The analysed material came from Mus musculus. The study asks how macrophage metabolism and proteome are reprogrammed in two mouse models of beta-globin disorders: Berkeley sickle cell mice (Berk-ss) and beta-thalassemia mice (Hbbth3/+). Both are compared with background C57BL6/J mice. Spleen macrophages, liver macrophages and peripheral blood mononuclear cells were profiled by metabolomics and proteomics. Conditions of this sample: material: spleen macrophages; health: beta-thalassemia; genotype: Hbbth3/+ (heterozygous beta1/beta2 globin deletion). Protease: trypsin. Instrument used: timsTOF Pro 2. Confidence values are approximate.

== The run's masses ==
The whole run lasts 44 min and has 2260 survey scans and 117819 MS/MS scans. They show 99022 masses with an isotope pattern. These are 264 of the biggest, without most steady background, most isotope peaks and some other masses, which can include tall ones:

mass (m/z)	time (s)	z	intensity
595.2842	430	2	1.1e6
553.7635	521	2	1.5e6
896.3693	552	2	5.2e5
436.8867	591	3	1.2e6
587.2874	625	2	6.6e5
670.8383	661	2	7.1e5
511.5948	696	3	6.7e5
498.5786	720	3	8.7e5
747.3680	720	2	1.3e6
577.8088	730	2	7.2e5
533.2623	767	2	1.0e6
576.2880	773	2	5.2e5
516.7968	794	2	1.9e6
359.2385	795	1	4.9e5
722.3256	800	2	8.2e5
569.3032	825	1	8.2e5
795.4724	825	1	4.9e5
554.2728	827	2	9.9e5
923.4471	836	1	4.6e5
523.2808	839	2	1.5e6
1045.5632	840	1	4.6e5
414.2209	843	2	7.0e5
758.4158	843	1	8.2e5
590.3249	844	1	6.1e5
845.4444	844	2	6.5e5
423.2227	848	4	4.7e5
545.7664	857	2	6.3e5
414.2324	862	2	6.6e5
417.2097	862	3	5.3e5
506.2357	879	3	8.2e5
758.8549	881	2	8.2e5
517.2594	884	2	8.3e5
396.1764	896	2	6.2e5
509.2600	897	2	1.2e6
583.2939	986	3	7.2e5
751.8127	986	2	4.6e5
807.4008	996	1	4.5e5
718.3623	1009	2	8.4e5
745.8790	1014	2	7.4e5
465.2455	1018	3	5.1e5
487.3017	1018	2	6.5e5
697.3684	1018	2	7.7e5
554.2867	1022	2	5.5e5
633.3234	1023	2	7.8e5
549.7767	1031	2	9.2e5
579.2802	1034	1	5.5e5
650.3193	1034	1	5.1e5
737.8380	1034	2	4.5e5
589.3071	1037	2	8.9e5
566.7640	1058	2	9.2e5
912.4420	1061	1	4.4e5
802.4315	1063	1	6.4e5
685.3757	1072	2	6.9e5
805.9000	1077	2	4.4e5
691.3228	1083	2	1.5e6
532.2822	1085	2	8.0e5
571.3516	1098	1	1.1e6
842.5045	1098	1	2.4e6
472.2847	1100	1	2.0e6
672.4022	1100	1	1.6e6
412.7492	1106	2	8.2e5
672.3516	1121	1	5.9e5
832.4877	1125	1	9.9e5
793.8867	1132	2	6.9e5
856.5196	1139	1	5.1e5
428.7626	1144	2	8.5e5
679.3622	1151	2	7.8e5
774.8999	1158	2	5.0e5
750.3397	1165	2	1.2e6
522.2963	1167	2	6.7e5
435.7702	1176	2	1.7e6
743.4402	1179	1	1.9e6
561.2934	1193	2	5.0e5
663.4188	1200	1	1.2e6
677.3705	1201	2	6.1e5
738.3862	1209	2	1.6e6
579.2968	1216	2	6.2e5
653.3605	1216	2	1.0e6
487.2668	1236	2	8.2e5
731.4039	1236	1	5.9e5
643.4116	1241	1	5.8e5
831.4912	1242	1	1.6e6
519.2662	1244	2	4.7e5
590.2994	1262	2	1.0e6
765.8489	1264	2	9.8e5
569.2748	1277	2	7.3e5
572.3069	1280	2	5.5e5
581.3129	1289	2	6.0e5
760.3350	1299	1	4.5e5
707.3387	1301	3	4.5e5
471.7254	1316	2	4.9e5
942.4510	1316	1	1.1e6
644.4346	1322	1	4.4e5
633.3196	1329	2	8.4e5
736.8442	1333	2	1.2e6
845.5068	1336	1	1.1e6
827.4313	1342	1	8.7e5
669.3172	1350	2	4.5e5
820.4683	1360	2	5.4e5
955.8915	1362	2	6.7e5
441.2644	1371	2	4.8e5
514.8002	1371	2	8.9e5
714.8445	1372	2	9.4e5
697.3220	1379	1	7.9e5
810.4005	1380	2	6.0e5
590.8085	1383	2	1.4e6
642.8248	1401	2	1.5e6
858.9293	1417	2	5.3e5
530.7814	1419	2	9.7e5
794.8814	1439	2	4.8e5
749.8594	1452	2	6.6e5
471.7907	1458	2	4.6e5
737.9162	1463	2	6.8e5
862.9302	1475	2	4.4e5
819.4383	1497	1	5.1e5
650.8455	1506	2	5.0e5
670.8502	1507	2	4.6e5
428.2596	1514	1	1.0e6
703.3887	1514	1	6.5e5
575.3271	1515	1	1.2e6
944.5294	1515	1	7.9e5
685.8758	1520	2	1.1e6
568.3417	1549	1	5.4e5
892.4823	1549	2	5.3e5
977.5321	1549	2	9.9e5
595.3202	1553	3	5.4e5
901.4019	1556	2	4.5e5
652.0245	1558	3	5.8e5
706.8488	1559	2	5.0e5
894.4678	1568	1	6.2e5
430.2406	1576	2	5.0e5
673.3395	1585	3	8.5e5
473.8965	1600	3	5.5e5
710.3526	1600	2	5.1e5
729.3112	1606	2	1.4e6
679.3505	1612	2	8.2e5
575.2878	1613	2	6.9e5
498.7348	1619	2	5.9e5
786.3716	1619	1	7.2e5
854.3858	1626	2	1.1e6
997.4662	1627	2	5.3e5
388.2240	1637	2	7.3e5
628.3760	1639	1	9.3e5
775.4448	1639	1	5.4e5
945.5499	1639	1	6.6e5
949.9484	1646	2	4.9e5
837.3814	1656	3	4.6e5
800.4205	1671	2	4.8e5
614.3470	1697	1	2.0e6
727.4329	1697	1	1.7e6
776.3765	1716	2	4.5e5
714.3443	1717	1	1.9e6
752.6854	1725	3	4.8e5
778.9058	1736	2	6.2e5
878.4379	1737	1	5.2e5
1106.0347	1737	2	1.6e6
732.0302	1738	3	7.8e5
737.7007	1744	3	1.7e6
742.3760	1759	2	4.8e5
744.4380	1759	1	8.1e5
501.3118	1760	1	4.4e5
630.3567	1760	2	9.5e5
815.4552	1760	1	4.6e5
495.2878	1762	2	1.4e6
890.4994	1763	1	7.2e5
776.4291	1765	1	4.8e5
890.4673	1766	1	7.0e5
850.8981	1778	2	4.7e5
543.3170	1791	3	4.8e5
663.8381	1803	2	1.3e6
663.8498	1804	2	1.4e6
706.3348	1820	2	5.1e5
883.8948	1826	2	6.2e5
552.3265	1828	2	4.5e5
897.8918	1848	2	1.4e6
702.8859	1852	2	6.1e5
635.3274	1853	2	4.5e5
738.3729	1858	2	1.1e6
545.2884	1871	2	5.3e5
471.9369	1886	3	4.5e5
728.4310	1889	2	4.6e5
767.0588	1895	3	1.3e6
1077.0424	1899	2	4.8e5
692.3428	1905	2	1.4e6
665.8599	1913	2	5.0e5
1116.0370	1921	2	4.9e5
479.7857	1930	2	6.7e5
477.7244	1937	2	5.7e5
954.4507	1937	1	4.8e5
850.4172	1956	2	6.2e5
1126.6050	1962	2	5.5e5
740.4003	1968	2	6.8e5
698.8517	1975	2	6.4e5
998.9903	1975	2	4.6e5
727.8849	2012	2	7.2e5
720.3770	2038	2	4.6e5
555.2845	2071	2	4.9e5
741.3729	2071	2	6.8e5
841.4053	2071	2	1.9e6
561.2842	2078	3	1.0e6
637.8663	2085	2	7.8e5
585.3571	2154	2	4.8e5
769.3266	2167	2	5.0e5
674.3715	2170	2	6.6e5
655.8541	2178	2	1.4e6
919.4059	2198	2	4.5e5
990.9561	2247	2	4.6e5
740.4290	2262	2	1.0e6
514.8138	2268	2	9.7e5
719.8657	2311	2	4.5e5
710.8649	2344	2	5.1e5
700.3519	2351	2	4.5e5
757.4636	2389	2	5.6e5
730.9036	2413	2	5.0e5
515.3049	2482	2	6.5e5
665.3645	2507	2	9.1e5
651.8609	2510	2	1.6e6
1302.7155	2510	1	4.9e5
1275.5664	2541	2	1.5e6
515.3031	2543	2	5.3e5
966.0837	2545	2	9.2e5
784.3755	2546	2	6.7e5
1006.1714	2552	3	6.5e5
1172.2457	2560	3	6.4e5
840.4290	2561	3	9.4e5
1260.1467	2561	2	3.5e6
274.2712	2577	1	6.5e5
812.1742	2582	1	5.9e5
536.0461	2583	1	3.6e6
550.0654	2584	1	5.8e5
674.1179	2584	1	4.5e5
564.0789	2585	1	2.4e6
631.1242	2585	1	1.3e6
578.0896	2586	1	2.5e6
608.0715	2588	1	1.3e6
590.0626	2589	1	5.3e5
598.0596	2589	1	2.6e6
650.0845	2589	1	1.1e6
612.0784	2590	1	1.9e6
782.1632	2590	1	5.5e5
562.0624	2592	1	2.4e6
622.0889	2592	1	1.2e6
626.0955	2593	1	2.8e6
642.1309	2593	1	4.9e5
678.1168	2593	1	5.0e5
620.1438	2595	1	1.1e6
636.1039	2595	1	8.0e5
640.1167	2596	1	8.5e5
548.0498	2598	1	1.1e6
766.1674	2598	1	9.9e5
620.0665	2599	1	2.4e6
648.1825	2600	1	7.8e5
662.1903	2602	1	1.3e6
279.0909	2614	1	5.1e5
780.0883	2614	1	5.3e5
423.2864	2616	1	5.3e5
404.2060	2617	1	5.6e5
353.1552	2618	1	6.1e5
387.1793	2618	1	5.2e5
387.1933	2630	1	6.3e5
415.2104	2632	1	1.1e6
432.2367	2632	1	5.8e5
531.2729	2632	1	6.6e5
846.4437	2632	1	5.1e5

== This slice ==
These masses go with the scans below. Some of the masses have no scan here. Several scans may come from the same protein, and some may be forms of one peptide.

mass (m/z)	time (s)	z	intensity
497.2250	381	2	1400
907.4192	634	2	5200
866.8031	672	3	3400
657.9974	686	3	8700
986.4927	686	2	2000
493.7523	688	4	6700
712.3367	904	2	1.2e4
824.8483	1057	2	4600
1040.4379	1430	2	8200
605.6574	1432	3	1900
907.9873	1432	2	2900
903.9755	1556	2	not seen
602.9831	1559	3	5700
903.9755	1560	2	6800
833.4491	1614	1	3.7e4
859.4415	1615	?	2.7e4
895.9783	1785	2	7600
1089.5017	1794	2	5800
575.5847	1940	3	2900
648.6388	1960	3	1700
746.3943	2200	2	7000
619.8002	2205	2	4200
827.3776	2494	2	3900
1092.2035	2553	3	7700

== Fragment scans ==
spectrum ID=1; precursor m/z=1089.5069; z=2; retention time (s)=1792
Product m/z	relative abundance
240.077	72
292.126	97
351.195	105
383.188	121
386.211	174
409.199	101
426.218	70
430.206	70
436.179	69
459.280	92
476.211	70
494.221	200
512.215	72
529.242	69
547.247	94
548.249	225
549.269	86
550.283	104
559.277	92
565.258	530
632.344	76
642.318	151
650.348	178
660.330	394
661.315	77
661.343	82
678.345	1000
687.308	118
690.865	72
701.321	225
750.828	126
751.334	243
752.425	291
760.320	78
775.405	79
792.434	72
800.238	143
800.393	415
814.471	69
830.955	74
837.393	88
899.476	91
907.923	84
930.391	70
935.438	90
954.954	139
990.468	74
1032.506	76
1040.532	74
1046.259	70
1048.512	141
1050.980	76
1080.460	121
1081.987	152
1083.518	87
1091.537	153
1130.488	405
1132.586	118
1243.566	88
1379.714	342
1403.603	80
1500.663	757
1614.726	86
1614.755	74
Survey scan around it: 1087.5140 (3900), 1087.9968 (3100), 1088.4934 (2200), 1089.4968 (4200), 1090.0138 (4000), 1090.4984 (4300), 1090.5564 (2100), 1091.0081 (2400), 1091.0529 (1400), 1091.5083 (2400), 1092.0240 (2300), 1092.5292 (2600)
Fragment assignments:
ion	m/z
int YQ	292.126
y3+	386.211
b4-H2O+	476.211
b4+	494.221
b5-H2O+	547.247
y4+	549.269
b5+	565.258
a6+	650.348
b6-H2O+	660.330
b6-NH3+	661.315
b6+	678.345
y12++	750.828
b7+	775.405
b8+	935.438
b9+	1048.512
y9+	1130.488
y10+	1243.566
y11+	1403.603
y12+	1500.663
Suggested sequence: TTYQALPC(+57.02)LPSM(+15.99)YSYPNR
Reliability: highly likely
Protein: Coatomer subunit alpha (Copa, Q8CIE6)

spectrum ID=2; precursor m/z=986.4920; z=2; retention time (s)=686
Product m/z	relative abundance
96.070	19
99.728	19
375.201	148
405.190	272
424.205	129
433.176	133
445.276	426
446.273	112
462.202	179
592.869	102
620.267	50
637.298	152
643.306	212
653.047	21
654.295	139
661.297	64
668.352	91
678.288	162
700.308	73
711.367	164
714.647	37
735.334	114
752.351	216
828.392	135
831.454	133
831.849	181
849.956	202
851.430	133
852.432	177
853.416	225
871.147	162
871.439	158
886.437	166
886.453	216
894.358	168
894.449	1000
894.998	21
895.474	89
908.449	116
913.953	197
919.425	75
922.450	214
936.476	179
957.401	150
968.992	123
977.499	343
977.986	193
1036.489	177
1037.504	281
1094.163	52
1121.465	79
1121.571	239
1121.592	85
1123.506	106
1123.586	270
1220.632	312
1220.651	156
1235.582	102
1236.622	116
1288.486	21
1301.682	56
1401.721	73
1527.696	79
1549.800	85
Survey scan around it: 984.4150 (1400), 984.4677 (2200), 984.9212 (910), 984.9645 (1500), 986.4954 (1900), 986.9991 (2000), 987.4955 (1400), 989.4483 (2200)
Fragment assignments:
ion	m/z
b4-H2O+	405.190
y4+	445.276
y6+	711.367
b7+	752.351
b16++	828.392
b8+	851.430
y17++	894.449
b9+	908.449
y8+	936.476
precursor-H2O++	977.499
precursor-NH3++	977.986
b11+	1036.489
y11+	1121.571
y12+	1220.632
y13-H2O+	1301.682
b15+	1527.696
y15+	1549.800
Suggested sequence: SPHTTEVVGGAPQHEQIGK
Reliability: almost certain
Protein: Integrin alpha-4 (Itga4, Q00651)

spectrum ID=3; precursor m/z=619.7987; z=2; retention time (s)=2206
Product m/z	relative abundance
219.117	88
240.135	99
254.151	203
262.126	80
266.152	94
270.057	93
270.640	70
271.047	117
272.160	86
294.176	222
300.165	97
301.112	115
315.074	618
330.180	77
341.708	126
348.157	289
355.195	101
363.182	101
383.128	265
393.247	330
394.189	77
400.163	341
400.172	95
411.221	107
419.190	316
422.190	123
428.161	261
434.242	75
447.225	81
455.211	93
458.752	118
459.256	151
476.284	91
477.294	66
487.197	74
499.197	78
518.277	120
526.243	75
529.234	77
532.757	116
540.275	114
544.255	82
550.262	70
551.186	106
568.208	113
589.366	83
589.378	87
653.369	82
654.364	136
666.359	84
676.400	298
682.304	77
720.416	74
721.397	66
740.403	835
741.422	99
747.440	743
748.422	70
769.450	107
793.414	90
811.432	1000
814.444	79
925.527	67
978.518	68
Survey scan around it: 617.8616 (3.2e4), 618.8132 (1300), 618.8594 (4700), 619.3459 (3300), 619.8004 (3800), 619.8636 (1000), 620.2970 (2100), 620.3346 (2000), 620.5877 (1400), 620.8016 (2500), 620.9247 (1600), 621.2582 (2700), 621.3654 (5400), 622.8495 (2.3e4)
Fragment assignments:
ion	m/z
int IAS	272.160
y2+	294.176
b3+	315.074
int SIM(+15.99)	348.157
y3+	393.247
a4+	400.163
b4+	428.161
int SIM(+15.99)V	447.225
y4-CH4SO+	476.284
b5+	499.197
y4+	540.275
b6-H2O+	568.208
y5-CH4SO+	589.366
y5+	653.369
y6-CH4SO+	676.400
y6+	740.403
y7-CH4SO+	747.440
y7-H2O+	793.414
y7+	811.432
Suggested sequence: C(+39.99)GNIASIM(+15.99)VFK
Reliability: more likely than not
Protein: Serine/threonine-protein phosphatase 6 catalytic subunit (Ppp6c, Q9CQR6), if the peptide is right

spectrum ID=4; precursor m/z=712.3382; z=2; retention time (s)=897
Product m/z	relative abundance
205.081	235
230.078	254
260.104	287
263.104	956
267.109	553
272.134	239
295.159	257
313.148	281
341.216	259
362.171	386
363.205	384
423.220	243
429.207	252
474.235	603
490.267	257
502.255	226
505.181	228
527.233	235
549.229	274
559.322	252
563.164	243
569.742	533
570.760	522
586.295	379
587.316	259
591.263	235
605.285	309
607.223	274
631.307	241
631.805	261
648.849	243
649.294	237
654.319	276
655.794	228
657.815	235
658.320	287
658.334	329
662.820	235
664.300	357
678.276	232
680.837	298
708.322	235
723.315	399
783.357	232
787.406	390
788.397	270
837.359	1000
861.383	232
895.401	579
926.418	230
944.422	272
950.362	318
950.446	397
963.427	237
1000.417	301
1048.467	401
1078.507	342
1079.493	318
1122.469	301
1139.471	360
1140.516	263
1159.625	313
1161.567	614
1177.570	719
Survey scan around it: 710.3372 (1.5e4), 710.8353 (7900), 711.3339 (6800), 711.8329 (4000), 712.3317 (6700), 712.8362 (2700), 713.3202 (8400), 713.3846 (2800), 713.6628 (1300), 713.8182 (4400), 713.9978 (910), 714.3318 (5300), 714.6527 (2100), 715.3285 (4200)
Fragment assignments:
ion	m/z
b4+	474.235
b5+	587.316
y7+	723.315
y8+	837.359
y9+	950.446
y10+	1078.507
y11+	1177.570
Suggested sequence: VM(+15.99)VQINTSGEDSK
Reliability: highly likely
Protein: Pyridoxal phosphate homeostasis protein (Plpbp, Q9Z2Y8)

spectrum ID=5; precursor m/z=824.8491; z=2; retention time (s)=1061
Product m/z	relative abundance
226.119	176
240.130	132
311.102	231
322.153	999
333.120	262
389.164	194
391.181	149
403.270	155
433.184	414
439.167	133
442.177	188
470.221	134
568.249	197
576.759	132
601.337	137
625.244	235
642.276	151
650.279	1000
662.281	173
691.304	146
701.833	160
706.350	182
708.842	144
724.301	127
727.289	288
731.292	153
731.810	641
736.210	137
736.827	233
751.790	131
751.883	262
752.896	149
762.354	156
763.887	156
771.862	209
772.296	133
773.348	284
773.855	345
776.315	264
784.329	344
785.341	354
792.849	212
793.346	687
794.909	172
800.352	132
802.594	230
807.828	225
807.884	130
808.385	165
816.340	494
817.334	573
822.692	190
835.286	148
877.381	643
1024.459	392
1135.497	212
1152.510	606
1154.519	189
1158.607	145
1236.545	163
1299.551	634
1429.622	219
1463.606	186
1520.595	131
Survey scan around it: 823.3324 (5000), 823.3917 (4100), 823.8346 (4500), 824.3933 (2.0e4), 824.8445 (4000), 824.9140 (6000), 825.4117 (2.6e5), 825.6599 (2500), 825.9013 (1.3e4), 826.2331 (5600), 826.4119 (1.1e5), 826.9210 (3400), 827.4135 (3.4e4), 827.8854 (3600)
Fragment assignments:
ion	m/z
a2+	322.153
y3+	403.270
b3-CH4SO+	433.184
int YM(+15.99)Q	439.167
y9-NH3++	568.249
y9++	576.759
b4+	625.244
y10++	650.279
y11++	731.810
b11++	751.790
y6+	762.354
precursor-CH4SO++	792.849
precursor-NH3++	816.340
y7+	877.381
y8+	1024.459
y9-NH3+	1135.497
y9+	1152.510
y10+	1299.551
Suggested sequence: WYM(+15.99)QFDDDEKQK
Reliability: almost certain
Protein: AP-2 complex subunit sigma (Ap2s1, P62743)

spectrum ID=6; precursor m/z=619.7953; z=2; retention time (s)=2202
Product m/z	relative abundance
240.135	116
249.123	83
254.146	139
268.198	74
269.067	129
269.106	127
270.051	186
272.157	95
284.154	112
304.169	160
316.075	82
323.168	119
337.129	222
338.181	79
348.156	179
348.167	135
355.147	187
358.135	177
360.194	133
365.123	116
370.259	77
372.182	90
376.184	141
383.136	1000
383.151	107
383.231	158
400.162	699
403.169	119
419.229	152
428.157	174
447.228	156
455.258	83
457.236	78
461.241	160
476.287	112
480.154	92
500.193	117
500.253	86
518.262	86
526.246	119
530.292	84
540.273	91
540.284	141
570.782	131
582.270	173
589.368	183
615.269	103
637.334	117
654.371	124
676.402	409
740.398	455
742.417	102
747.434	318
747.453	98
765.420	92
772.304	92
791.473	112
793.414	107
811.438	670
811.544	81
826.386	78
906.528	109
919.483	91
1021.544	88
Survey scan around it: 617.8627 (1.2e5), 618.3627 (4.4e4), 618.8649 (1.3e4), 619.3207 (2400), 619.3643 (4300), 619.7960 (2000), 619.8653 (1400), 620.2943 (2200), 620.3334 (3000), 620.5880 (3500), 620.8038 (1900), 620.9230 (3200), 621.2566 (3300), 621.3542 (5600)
Fragment assignments:
ion	m/z
a4+	400.162
b4+	428.157
y4-CH4SO+	476.287
y4+	540.284
y5-CH4SO+	589.368
y6-CH4SO+	676.402
y6+	740.398
y7-CH4SO+	747.434
y7+	811.438
y9+	1021.544
Suggested sequence: C(+57.02)GN(-17.03)IASIM(+15.99)VFK
Reliability: about even
Protein: Serine/threonine-protein phosphatase 6 catalytic subunit (Ppp6c, Q9CQR6), if the peptide is right

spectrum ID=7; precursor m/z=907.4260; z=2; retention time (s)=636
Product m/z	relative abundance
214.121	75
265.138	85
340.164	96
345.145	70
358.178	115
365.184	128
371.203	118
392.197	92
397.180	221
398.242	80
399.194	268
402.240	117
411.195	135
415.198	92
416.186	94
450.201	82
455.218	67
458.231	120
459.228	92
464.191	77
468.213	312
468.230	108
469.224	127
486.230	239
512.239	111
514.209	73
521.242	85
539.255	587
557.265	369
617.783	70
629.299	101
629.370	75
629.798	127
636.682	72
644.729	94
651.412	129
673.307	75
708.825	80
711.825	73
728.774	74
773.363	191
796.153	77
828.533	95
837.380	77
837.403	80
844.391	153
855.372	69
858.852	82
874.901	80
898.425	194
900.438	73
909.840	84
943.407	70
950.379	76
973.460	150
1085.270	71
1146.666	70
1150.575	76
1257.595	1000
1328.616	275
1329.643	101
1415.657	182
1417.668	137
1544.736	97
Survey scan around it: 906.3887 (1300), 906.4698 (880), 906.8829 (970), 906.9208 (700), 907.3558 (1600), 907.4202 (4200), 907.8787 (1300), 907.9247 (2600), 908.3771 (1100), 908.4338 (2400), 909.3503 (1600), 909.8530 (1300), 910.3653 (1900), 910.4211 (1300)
Fragment assignments:
ion	m/z
a6+	371.203
y4+	398.242
b6+	399.194
b7-H2O+	468.213
b7+	486.230
b8-H2O+	539.255
b8+	557.265
y12++	629.299
y12++ iso1	629.798
y7+	773.363
y8+	844.391
precursor-H2O++	898.425
y12+	1257.595
y13+	1328.616
y14+	1415.657
Suggested sequence: AAGAGASAPSTQATC(+57.02)NGPPK
Reliability: highly likely
Protein: Leucine-rich repeat and calponin homology domain-containing protein 4 (Lrch4, Q921G6)

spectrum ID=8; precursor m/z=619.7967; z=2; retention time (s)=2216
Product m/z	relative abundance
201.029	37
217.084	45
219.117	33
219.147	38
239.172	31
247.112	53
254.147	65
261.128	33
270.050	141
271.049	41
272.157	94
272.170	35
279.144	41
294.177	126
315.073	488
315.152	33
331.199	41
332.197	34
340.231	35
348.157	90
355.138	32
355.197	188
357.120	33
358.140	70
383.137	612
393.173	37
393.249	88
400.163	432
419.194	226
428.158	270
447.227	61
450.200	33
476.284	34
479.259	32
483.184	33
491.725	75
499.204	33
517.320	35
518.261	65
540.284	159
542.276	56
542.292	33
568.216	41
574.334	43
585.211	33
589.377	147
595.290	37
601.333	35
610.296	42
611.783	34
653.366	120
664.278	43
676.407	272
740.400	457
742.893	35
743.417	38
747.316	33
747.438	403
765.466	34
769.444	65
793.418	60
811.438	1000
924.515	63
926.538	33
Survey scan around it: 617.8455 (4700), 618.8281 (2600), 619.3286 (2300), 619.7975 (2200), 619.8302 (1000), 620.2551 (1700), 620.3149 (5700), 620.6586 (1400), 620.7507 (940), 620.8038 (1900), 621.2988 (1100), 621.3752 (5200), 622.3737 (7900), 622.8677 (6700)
Fragment assignments:
ion	m/z
b2+	201.029
int M(+15.99)V-CO	219.117
int M(+15.99)V	247.112
int IAS-H2O	254.147
int IAS	272.157
y2+	294.177
b3+	315.073
int SIM(+15.99)	348.157
y3+	393.249
a4+	400.163
int ASIM(+15.99)	419.194
b4+	428.158
int SIM(+15.99)V	447.227
y4-CH4SO+	476.284
b5+	499.204
y4+	540.284
b6-H2O+	568.216
y5+	653.366
y6+	740.400
y7-CH4SO+	747.438
y7-H2O+	793.418
y7+	811.438
y8+	924.515
Suggested sequence: C(+39.99)GNIASIM(+15.99)VFK
Reliability: more likely than not
Protein: Serine/threonine-protein phosphatase 6 catalytic subunit (Ppp6c, Q9CQR6), if the peptide is right

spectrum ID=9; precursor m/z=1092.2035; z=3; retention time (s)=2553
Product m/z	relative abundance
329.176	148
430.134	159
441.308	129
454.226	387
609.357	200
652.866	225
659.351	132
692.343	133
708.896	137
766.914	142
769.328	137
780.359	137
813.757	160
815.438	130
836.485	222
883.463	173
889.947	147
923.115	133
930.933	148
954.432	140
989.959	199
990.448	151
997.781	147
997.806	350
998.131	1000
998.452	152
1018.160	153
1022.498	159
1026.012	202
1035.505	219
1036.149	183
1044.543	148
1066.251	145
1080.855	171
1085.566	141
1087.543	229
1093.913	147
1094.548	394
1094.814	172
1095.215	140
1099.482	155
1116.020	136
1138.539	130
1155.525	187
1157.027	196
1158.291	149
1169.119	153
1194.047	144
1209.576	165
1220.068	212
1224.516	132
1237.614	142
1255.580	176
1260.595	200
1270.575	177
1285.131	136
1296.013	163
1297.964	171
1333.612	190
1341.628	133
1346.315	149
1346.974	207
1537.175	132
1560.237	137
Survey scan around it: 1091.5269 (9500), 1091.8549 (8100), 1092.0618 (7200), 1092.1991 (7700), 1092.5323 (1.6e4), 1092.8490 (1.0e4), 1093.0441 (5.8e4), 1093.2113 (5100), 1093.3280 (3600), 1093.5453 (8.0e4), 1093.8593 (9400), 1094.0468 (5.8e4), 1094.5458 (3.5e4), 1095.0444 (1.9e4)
Fragment assignments:
ion	m/z
b6+	609.357
b8+	836.485
y18++	989.959
y27+++	997.806
y21++	1155.525
y22++	1220.068
y23-H2O++	1260.595
y24++	1333.612
b25-NH3++	1341.628
Suggested sequence: LGIPVEQVELSMGMSMDFQHAIEVGSTNVR
Reliability: about even
Protein: Pyridoxal phosphate homeostasis protein (Plpbp, Q9Z2Y8), if the peptide is right

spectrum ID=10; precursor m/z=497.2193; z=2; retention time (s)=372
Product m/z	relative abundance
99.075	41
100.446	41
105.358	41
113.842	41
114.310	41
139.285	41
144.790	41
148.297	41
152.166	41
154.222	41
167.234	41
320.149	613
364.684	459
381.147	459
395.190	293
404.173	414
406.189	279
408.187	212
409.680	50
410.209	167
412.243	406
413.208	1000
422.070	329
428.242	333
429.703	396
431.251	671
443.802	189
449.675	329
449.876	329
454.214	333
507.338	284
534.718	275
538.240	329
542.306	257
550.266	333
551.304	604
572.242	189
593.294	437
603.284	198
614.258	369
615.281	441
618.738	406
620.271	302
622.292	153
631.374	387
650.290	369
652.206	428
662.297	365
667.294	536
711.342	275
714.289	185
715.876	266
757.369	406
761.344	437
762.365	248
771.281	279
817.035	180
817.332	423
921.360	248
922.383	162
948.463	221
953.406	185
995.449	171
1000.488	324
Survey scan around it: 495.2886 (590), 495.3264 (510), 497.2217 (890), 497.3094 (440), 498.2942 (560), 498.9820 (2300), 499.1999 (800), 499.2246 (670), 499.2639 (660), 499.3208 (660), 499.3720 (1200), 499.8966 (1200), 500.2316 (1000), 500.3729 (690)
Fragment assignments: no ion series assigned
Suggested sequence: none found

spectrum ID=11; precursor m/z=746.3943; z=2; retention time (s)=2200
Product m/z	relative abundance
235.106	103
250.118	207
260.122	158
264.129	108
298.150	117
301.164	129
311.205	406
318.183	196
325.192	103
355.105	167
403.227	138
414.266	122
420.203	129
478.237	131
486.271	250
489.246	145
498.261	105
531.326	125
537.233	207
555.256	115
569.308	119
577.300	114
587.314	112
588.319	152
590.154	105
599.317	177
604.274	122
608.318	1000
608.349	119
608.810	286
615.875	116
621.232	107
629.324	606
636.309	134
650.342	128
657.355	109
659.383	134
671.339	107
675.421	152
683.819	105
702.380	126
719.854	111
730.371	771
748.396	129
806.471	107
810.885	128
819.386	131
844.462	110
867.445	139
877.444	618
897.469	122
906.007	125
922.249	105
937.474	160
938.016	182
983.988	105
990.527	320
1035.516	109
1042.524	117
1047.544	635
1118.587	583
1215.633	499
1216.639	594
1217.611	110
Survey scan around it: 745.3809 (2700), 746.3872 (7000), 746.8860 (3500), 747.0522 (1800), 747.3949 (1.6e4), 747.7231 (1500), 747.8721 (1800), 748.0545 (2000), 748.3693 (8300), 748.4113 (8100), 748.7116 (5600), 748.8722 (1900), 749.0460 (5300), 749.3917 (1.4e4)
Fragment assignments:
ion	m/z
int GLF	318.183
y3+	403.227
int PAGLF	486.271
int PAGLFT	587.314
y11-H2O++	599.317
y11++	608.318
y5+	629.324
y6+	730.371
y7+	877.444
y8+	990.527
y9+	1047.544
y10+	1118.587
y11+	1215.633
y11+ iso1	1216.639
Suggested sequence: IYPAGLFTPELDR
Reliability: almost certain
Protein: Cytochrome b5 reductase 4 (Cyb5r4, Q3TDX8)

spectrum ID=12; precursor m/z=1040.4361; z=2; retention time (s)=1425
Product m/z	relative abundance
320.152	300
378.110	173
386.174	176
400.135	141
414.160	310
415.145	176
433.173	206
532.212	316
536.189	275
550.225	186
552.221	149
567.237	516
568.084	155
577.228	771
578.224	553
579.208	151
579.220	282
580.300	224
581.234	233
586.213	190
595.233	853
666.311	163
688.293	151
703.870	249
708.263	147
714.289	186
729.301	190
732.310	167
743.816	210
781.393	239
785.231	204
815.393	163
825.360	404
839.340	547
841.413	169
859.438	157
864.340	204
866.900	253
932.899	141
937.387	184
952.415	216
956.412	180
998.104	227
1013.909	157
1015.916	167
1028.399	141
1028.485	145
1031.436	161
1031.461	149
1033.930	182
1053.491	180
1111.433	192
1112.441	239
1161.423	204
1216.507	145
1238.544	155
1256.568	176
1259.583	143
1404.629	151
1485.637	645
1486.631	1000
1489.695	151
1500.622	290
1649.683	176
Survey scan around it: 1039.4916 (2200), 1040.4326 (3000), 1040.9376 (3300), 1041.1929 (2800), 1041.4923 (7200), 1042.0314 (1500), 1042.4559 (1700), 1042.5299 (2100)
Fragment assignments:
ion	m/z
b4-H2O+	414.160
b4-NH3+	415.145
int YPGD	433.173
b5-H2O+	577.228
b5+	595.233
y7+	839.340
b8+	864.340
y8+	952.415
precursor-H2O++	1031.436
y9+	1053.491
b10-NH3+	1111.433
b10-NH3+ iso1	1112.441
y13+	1485.637
y13+ iso1	1486.631
b13+	1500.622
Suggested sequence: ESTNYPGDYTLC(+57.02)VSC(+57.02)EGK
Reliability: highly likely
Protein: Tyrosine-protein kinase CSK (Csk, P41241)

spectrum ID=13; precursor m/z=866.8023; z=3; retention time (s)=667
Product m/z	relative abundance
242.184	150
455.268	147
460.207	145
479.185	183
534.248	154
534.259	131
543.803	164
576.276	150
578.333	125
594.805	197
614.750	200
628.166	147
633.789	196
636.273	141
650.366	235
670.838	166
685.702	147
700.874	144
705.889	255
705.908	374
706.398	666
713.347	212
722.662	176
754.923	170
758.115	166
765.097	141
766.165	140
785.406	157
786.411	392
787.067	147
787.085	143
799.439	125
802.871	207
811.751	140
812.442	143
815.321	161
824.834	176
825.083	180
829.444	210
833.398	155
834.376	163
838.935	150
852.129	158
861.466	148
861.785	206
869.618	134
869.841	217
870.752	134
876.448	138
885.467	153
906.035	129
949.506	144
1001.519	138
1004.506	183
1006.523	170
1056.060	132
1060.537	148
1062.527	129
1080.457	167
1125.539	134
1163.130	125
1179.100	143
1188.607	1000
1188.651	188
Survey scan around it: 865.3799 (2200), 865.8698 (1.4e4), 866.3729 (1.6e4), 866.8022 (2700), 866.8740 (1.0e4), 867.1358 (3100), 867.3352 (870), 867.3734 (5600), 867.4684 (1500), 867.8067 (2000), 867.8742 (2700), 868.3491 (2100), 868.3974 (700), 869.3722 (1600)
Fragment assignments:
ion	m/z
y12++	812.442
y6+	834.376
y13++	876.448
y15++	1006.523
y16++	1056.060
y8+	1060.537
b18++	1163.130
Suggested sequence: NLFLVIFQRFIM(+15.99)ILT(+79.97)EHLVR
Reliability: about even
Protein: Nuclear cap-binding protein subunit 1 (Ncbp1, Q3UYV9), if the peptide is right

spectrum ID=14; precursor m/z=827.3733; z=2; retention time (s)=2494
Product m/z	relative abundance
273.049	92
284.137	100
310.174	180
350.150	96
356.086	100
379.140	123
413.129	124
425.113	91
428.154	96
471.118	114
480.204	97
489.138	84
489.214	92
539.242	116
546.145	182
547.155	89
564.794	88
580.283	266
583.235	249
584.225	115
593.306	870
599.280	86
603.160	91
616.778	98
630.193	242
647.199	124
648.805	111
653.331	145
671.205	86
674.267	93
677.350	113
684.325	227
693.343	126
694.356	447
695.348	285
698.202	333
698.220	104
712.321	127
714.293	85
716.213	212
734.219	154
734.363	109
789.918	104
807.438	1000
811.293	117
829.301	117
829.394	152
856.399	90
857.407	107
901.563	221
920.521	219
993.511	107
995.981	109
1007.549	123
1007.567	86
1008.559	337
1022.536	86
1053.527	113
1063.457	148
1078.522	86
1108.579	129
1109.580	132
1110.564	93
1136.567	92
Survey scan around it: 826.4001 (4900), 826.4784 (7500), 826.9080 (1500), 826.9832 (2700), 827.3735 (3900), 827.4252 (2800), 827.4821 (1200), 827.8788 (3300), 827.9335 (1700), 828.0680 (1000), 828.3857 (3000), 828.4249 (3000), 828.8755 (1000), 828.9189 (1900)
Fragment assignments:
ion	m/z
b2+	273.049
y2+	310.174
b3-H2O+	356.086
b4-H2O+	471.118
b4+	489.138
b5+	546.145
y4+	593.306
b6+	647.199
y5+	694.356
b7-H2O+	716.213
b7+	734.219
y6+	807.438
b8-H2O+	829.301
y7+	920.521
y8+	1007.549
Suggested sequence: C(+39.99)ETDGTSILTPWYK
Reliability: more likely than not
Protein: Nuclear cap-binding protein subunit 1 (Ncbp1, Q3UYV9), if the peptide is right

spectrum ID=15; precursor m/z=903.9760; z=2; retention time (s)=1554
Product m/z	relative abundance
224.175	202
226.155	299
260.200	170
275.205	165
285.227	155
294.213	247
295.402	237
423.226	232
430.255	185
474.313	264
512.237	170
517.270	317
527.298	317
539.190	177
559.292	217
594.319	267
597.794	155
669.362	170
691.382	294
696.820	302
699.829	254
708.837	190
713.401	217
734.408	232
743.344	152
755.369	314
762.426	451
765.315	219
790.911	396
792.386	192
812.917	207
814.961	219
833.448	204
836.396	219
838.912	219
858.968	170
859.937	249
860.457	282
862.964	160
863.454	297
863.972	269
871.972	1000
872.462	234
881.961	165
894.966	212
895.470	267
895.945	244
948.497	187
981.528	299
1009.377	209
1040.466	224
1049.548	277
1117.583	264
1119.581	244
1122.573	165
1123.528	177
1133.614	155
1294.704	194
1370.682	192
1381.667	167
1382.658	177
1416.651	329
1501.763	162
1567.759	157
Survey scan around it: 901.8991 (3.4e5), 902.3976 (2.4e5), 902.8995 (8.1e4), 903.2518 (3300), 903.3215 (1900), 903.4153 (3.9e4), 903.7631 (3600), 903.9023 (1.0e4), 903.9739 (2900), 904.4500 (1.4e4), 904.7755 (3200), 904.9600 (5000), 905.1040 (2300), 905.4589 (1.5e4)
Fragment assignments:
ion	m/z
b2-H2O+	224.175
y2+	260.200
a3+	285.227
y6+	691.382
b14-H2O++	708.837
y7+	762.426
y8+	833.448
b8+	860.457
precursor-H2O++	894.966
precursor-NH3++	895.470
y11+	1119.581
b14-CH4SO+	1370.682
y13+	1381.667
b14-H2O+	1416.651
y15-CH4SO+	1501.763
Suggested sequence: KLALDM(+15.99)ATNAAC(+57.02)ASLLK
Reliability: highly likely
Protein: Osteoclast-stimulating factor 1 (Ostf1, Q62422)

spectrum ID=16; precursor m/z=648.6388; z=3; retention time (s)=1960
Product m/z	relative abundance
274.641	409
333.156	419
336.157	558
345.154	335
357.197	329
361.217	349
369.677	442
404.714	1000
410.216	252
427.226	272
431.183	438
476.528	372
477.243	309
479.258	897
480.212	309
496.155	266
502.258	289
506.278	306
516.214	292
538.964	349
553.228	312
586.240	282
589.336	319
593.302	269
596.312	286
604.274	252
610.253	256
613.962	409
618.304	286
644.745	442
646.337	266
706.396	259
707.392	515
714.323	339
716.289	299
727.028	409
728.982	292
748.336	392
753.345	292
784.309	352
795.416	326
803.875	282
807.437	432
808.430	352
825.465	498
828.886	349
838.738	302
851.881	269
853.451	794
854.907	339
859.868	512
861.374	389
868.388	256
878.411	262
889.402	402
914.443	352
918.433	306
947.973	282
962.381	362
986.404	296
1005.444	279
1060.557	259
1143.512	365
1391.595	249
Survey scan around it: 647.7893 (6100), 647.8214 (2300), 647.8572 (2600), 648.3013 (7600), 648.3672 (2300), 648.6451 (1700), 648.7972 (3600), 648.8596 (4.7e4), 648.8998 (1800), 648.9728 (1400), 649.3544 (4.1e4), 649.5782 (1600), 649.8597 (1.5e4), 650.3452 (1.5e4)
Fragment assignments:
ion	m/z
b7++	427.226
b4+	479.258
b14++	803.875
b7+	853.451
y8+	889.402
Suggested sequence: LLHDLNFSDDEIHGFTA
Reliability: highly likely
Protein: Cytochrome b5 reductase 4 (Cyb5r4, Q3TDX8)

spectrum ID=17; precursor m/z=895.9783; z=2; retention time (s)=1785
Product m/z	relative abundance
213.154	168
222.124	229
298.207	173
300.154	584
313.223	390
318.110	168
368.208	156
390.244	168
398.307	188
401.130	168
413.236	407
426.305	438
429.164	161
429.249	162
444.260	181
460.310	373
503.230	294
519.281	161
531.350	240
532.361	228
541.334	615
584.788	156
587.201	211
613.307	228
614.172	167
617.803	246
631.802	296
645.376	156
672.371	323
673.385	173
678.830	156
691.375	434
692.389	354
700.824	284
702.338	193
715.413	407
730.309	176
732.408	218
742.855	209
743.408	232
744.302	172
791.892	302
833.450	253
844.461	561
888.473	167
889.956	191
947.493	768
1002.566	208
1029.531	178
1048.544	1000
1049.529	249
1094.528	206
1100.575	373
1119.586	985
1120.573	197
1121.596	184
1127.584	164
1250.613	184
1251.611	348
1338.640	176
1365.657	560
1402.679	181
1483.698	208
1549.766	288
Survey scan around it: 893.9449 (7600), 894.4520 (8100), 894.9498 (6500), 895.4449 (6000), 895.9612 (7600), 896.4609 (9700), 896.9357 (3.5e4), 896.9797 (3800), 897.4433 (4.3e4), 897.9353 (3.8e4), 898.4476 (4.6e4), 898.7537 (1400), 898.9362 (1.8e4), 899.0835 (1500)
Against scan 15, this peptide measures about 16.00 Da lighter. The peaks in common include that scan's y6+, y8+ and y11+. Shifted by that mass: scan 15's b8+ to 844.461, y13+ to 1365.657.
Fragment assignments:
ion	m/z
int ALD	300.154
b3+	313.223
int DMA	318.110
int LALD	413.236
b4+	426.305
y4+	460.310
y5+	531.350
b5+	541.334
b6+	672.371
y6+	691.375
b14-H2O++	700.824
a7+	715.413
b7+	743.408
y8+	833.450
b8+	844.461
y9+	947.493
b10+	1029.531
y10+	1048.544
b11+	1100.575
y11+	1119.586
y12+	1250.613
y13+	1365.657
y15+	1549.766
Suggested sequence: KLALDMATNAAC(+57.02)ASLLK
Reliability: almost certain
Protein: Osteoclast-stimulating factor 1 (Ostf1, Q62422)

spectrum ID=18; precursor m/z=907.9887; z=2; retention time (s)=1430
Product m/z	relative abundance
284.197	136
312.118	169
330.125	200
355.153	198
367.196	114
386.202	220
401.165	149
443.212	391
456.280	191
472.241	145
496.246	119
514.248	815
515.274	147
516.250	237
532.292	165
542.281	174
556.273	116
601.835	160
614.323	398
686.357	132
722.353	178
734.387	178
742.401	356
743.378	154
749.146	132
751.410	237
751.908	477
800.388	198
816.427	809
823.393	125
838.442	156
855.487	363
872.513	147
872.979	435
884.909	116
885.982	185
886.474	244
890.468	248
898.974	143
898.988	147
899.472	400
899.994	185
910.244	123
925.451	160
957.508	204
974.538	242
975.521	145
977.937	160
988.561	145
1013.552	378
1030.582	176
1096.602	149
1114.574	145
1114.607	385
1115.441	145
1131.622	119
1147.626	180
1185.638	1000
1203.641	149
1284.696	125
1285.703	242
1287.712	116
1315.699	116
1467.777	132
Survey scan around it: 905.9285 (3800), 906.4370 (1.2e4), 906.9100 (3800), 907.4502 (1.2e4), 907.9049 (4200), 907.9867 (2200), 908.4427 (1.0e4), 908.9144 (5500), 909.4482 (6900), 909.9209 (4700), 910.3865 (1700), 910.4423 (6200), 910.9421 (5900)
Fragment assignments:
ion	m/z
int GTLN	386.202
b4+	443.212
b5-H2O+	496.246
b5+	514.248
y4-NH3+	515.274
y4+	532.292
y11++	601.835
y6-NH3+	742.401
y14++	751.410
y7-NH3+	855.487
y7+	872.513
precursor-H2O++	898.988
precursor-NH3++	899.472
b10-H2O+	925.451
y9-NH3+	1013.552
y9+	1030.582
y10-NH3+	1114.607
y10+	1131.622
y11-NH3+	1185.638
y12-NH3+	1284.696
Suggested sequence: ALEEAVATGTLNLSNRR
Reliability: almost certain
Protein: Leucine-rich repeat and calponin homology domain-containing protein 4 (Lrch4, Q921G6)

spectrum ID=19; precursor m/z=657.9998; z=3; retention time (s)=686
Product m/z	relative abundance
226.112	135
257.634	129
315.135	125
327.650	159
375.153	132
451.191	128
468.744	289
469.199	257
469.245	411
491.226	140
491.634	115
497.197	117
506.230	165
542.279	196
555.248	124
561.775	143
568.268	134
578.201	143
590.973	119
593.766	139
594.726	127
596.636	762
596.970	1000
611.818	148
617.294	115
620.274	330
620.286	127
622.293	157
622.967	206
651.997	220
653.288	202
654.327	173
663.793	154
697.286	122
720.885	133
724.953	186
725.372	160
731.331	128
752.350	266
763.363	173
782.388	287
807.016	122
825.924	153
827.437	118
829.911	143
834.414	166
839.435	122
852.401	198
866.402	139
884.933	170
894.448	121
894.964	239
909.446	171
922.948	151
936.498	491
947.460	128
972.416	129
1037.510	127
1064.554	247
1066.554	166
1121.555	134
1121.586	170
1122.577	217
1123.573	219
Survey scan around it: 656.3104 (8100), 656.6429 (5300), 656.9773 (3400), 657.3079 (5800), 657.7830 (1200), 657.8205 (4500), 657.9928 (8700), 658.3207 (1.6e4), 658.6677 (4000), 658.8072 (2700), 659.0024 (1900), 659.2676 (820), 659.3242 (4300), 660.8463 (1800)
The same neutral mass as scan 2, in a different charge state and at about the same time. Shared peaks include scan 2's b7+, y11+ and y17++.
Fragment assignments:
ion	m/z
y8++	468.744
b5-H2O+	506.230
y17+++	596.636
y17+++ iso1	596.970
int PQHEQ	620.274
precursor-H2O+++	651.997
b6+	653.288
b7+	752.350
y16++	825.924
y7+	839.435
b17++	884.933
y17++	894.448
y8+	936.498
b10-H2O+	947.460
y10+	1064.554
y11+	1121.555
Suggested sequence: SPHTTEVVGGAPQHEQIGK
Reliability: almost certain
Protein: Integrin alpha-4 (Itga4, Q00651)

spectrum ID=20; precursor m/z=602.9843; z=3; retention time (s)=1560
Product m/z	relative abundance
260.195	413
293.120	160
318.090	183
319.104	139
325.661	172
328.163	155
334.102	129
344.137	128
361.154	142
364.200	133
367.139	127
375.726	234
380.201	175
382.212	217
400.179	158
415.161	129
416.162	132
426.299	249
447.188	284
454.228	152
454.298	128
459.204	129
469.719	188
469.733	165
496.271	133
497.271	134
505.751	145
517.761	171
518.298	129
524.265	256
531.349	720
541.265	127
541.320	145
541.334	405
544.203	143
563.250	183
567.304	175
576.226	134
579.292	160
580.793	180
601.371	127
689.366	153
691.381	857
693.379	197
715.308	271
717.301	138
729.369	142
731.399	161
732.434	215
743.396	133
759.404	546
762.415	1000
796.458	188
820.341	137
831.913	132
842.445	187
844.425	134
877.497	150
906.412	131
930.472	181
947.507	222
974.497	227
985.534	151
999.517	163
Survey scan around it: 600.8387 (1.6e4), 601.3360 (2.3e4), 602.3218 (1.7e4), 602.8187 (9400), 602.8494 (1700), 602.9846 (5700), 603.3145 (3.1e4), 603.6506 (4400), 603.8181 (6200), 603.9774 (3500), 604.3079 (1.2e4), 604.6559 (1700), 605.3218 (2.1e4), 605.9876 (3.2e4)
The same neutral mass as scan 15, at another charge and at about the same time. The peaks in common include scan 15's y2+, y6+ and y7+.
Fragment assignments:
ion	m/z
y2+	260.195
int C(+57.02)AS	319.104
b7++	380.201
b4+	426.299
int ALDM(+15.99)	447.188
y5+	531.349
b5+	541.334
y6+	691.381
b7+	759.404
y7+	762.415
b8-CH4SO+	796.458
b8-H2O+	842.445
y9-NH3+	930.472
y9+	947.507
b9+	974.497
Suggested sequence: KLALDM(+15.99)ATNAAC(+57.02)ASLLK
Reliability: almost certain
Protein: Osteoclast-stimulating factor 1 (Ostf1, Q62422)

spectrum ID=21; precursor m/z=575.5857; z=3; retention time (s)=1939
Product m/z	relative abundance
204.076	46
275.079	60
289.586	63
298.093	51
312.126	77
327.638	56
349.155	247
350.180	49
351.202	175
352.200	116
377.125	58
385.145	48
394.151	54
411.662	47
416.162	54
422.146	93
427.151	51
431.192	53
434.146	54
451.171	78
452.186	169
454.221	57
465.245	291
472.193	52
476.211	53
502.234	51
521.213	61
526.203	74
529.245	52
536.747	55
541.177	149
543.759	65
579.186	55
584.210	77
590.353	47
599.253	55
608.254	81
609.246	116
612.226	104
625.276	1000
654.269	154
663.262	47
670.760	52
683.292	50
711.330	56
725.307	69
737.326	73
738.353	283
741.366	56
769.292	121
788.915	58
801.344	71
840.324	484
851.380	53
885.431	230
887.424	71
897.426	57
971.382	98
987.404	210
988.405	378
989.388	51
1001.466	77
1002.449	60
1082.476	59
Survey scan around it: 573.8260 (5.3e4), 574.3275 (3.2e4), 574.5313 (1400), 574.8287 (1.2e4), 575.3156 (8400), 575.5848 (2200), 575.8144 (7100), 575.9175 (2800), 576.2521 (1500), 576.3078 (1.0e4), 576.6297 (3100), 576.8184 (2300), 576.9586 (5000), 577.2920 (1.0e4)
Fragment assignments:
ion	m/z
int C(+57.02)N	275.079
y3+	351.202
b7-H2O++	411.662
int C(+57.02)NF	422.146
b4+	452.186
y4+	465.245
int HC(+57.02)LD	526.203
y5-NH3+	608.254
b5+	612.226
y5+	625.276
b6+	725.307
y6+	738.353
b7+	840.324
y7+	885.431
b8+	987.404
b9-H2O+	1082.476
Suggested sequence: ADQHC(+57.02)LDFLC(+57.02)NFGK
Reliability: almost certain
Protein: Integrin alpha-4 (Itga4, Q00651)

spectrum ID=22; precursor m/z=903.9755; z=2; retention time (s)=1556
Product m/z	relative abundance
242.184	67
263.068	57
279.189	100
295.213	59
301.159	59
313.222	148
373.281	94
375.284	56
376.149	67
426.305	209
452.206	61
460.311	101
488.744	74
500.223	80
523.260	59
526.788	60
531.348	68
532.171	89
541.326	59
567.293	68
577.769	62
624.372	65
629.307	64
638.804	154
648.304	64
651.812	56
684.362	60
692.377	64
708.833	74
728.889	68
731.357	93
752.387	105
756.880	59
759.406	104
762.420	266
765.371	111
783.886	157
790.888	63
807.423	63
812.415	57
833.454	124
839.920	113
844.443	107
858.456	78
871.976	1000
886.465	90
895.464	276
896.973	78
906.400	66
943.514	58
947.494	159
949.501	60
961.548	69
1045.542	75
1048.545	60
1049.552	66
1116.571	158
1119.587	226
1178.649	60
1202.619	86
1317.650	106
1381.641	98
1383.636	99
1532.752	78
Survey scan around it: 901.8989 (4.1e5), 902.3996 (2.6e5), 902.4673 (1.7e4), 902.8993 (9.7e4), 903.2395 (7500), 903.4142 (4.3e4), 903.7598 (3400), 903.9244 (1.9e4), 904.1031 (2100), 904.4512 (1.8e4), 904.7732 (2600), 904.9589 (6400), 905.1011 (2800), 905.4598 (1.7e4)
The same precursor as scan 15 and at about the same time. Shared peaks include that scan's y7+, y8+, y11+ and y13+.
Fragment assignments:
ion	m/z
b2+	242.184
int DM(+15.99)	263.068
b3-H2O+	295.213
b3+	313.222
y3+	373.281
b4+	426.305
y4+	460.311
y5+	531.348
b5+	541.326
b6-CH4SO+	624.372
b12++	638.804
b14-H2O++	708.833
b7+	759.406
y7+	762.420
b15-H2O++	765.371
y8+	833.454
y16++	839.920
precursor-CH4SO++	871.976
precursor-NH3++	895.464
y9+	947.494
b10+	1045.542
y10+	1048.545
y10+ iso1	1049.552
b11+	1116.571
y11+	1119.587
y12-CH4SO+	1202.619
y13-CH4SO+	1317.650
y13+	1381.641
Suggested sequence: KLALDM(+15.99)ATNAAC(+57.02)ASLLK
Reliability: almost certain
Protein: Osteoclast-stimulating factor 1 (Ostf1, Q62422)

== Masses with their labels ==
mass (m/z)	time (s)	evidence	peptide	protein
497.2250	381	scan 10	unassigned	-
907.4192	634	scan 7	AAGAGASAPSTQATC(+57.02)NGPPK	Lrch4
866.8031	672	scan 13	NLFLVIFQRFIM(+15.99)ILT(+79.97)EHLVR (only a guess)	Ncbp1, if the peptide is right
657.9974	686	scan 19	SPHTTEVVGGAPQHEQIGK	Itga4
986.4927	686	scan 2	SPHTTEVVGGAPQHEQIGK	Itga4
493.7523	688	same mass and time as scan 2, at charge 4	SPHTTEVVGGAPQHEQIGK	Itga4
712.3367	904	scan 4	VM(+15.99)VQINTSGEDSK	Plpbp
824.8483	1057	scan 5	WYM(+15.99)QFDDDEKQK	Ap2s1
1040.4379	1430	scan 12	ESTNYPGDYTLC(+57.02)VSC(+57.02)EGK	Csk
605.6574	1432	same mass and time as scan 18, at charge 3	ALEEAVATGTLNLSNRR	Lrch4
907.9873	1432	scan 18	ALEEAVATGTLNLSNRR	Lrch4
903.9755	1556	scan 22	KLALDM(+15.99)ATNAAC(+57.02)ASLLK	Ostf1
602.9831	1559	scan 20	KLALDM(+15.99)ATNAAC(+57.02)ASLLK	Ostf1
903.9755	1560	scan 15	KLALDM(+15.99)ATNAAC(+57.02)ASLLK	Ostf1
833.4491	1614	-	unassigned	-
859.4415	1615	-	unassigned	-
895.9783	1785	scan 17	KLALDMATNAAC(+57.02)ASLLK	Ostf1
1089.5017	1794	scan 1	TTYQALPC(+57.02)LPSM(+15.99)YSYPNR	Copa
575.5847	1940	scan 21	ADQHC(+57.02)LDFLC(+57.02)NFGK	Itga4
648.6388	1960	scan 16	LLHDLNFSDDEIHGFTA	Cyb5r4
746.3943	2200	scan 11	IYPAGLFTPELDR	Cyb5r4
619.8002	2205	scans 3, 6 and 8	C(+39.99)GNIASIM(+15.99)VFK (uncertain)	Ppp6c, if the peptide is right
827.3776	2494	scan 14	C(+39.99)ETDGTSILTPWYK (uncertain)	Ncbp1, if the peptide is right
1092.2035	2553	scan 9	LGIPVEQVELSMGMSMDFQHAIEVGSTNVR (uncertain)	Plpbp, if the peptide is right

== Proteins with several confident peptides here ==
- Scans 2, 19 and 21: 2 peptides of Integrin alpha-4 (Itga4, Q00651). These scans cover residues 269-287 and 900-913 of its 1039 residues.
- Scans 7 and 18: 2 peptides of Leucine-rich repeat and calponin homology domain-containing protein 4 (Lrch4, Q921G6). These scans cover residues 37-53 and 440-459 of its 680 residues.
- Scans 11 and 16: 2 peptides of Cytochrome b5 reductase 4 (Cyb5r4, Q3TDX8). These scans cover residues 361-373 and 512-528 of its 528 residues.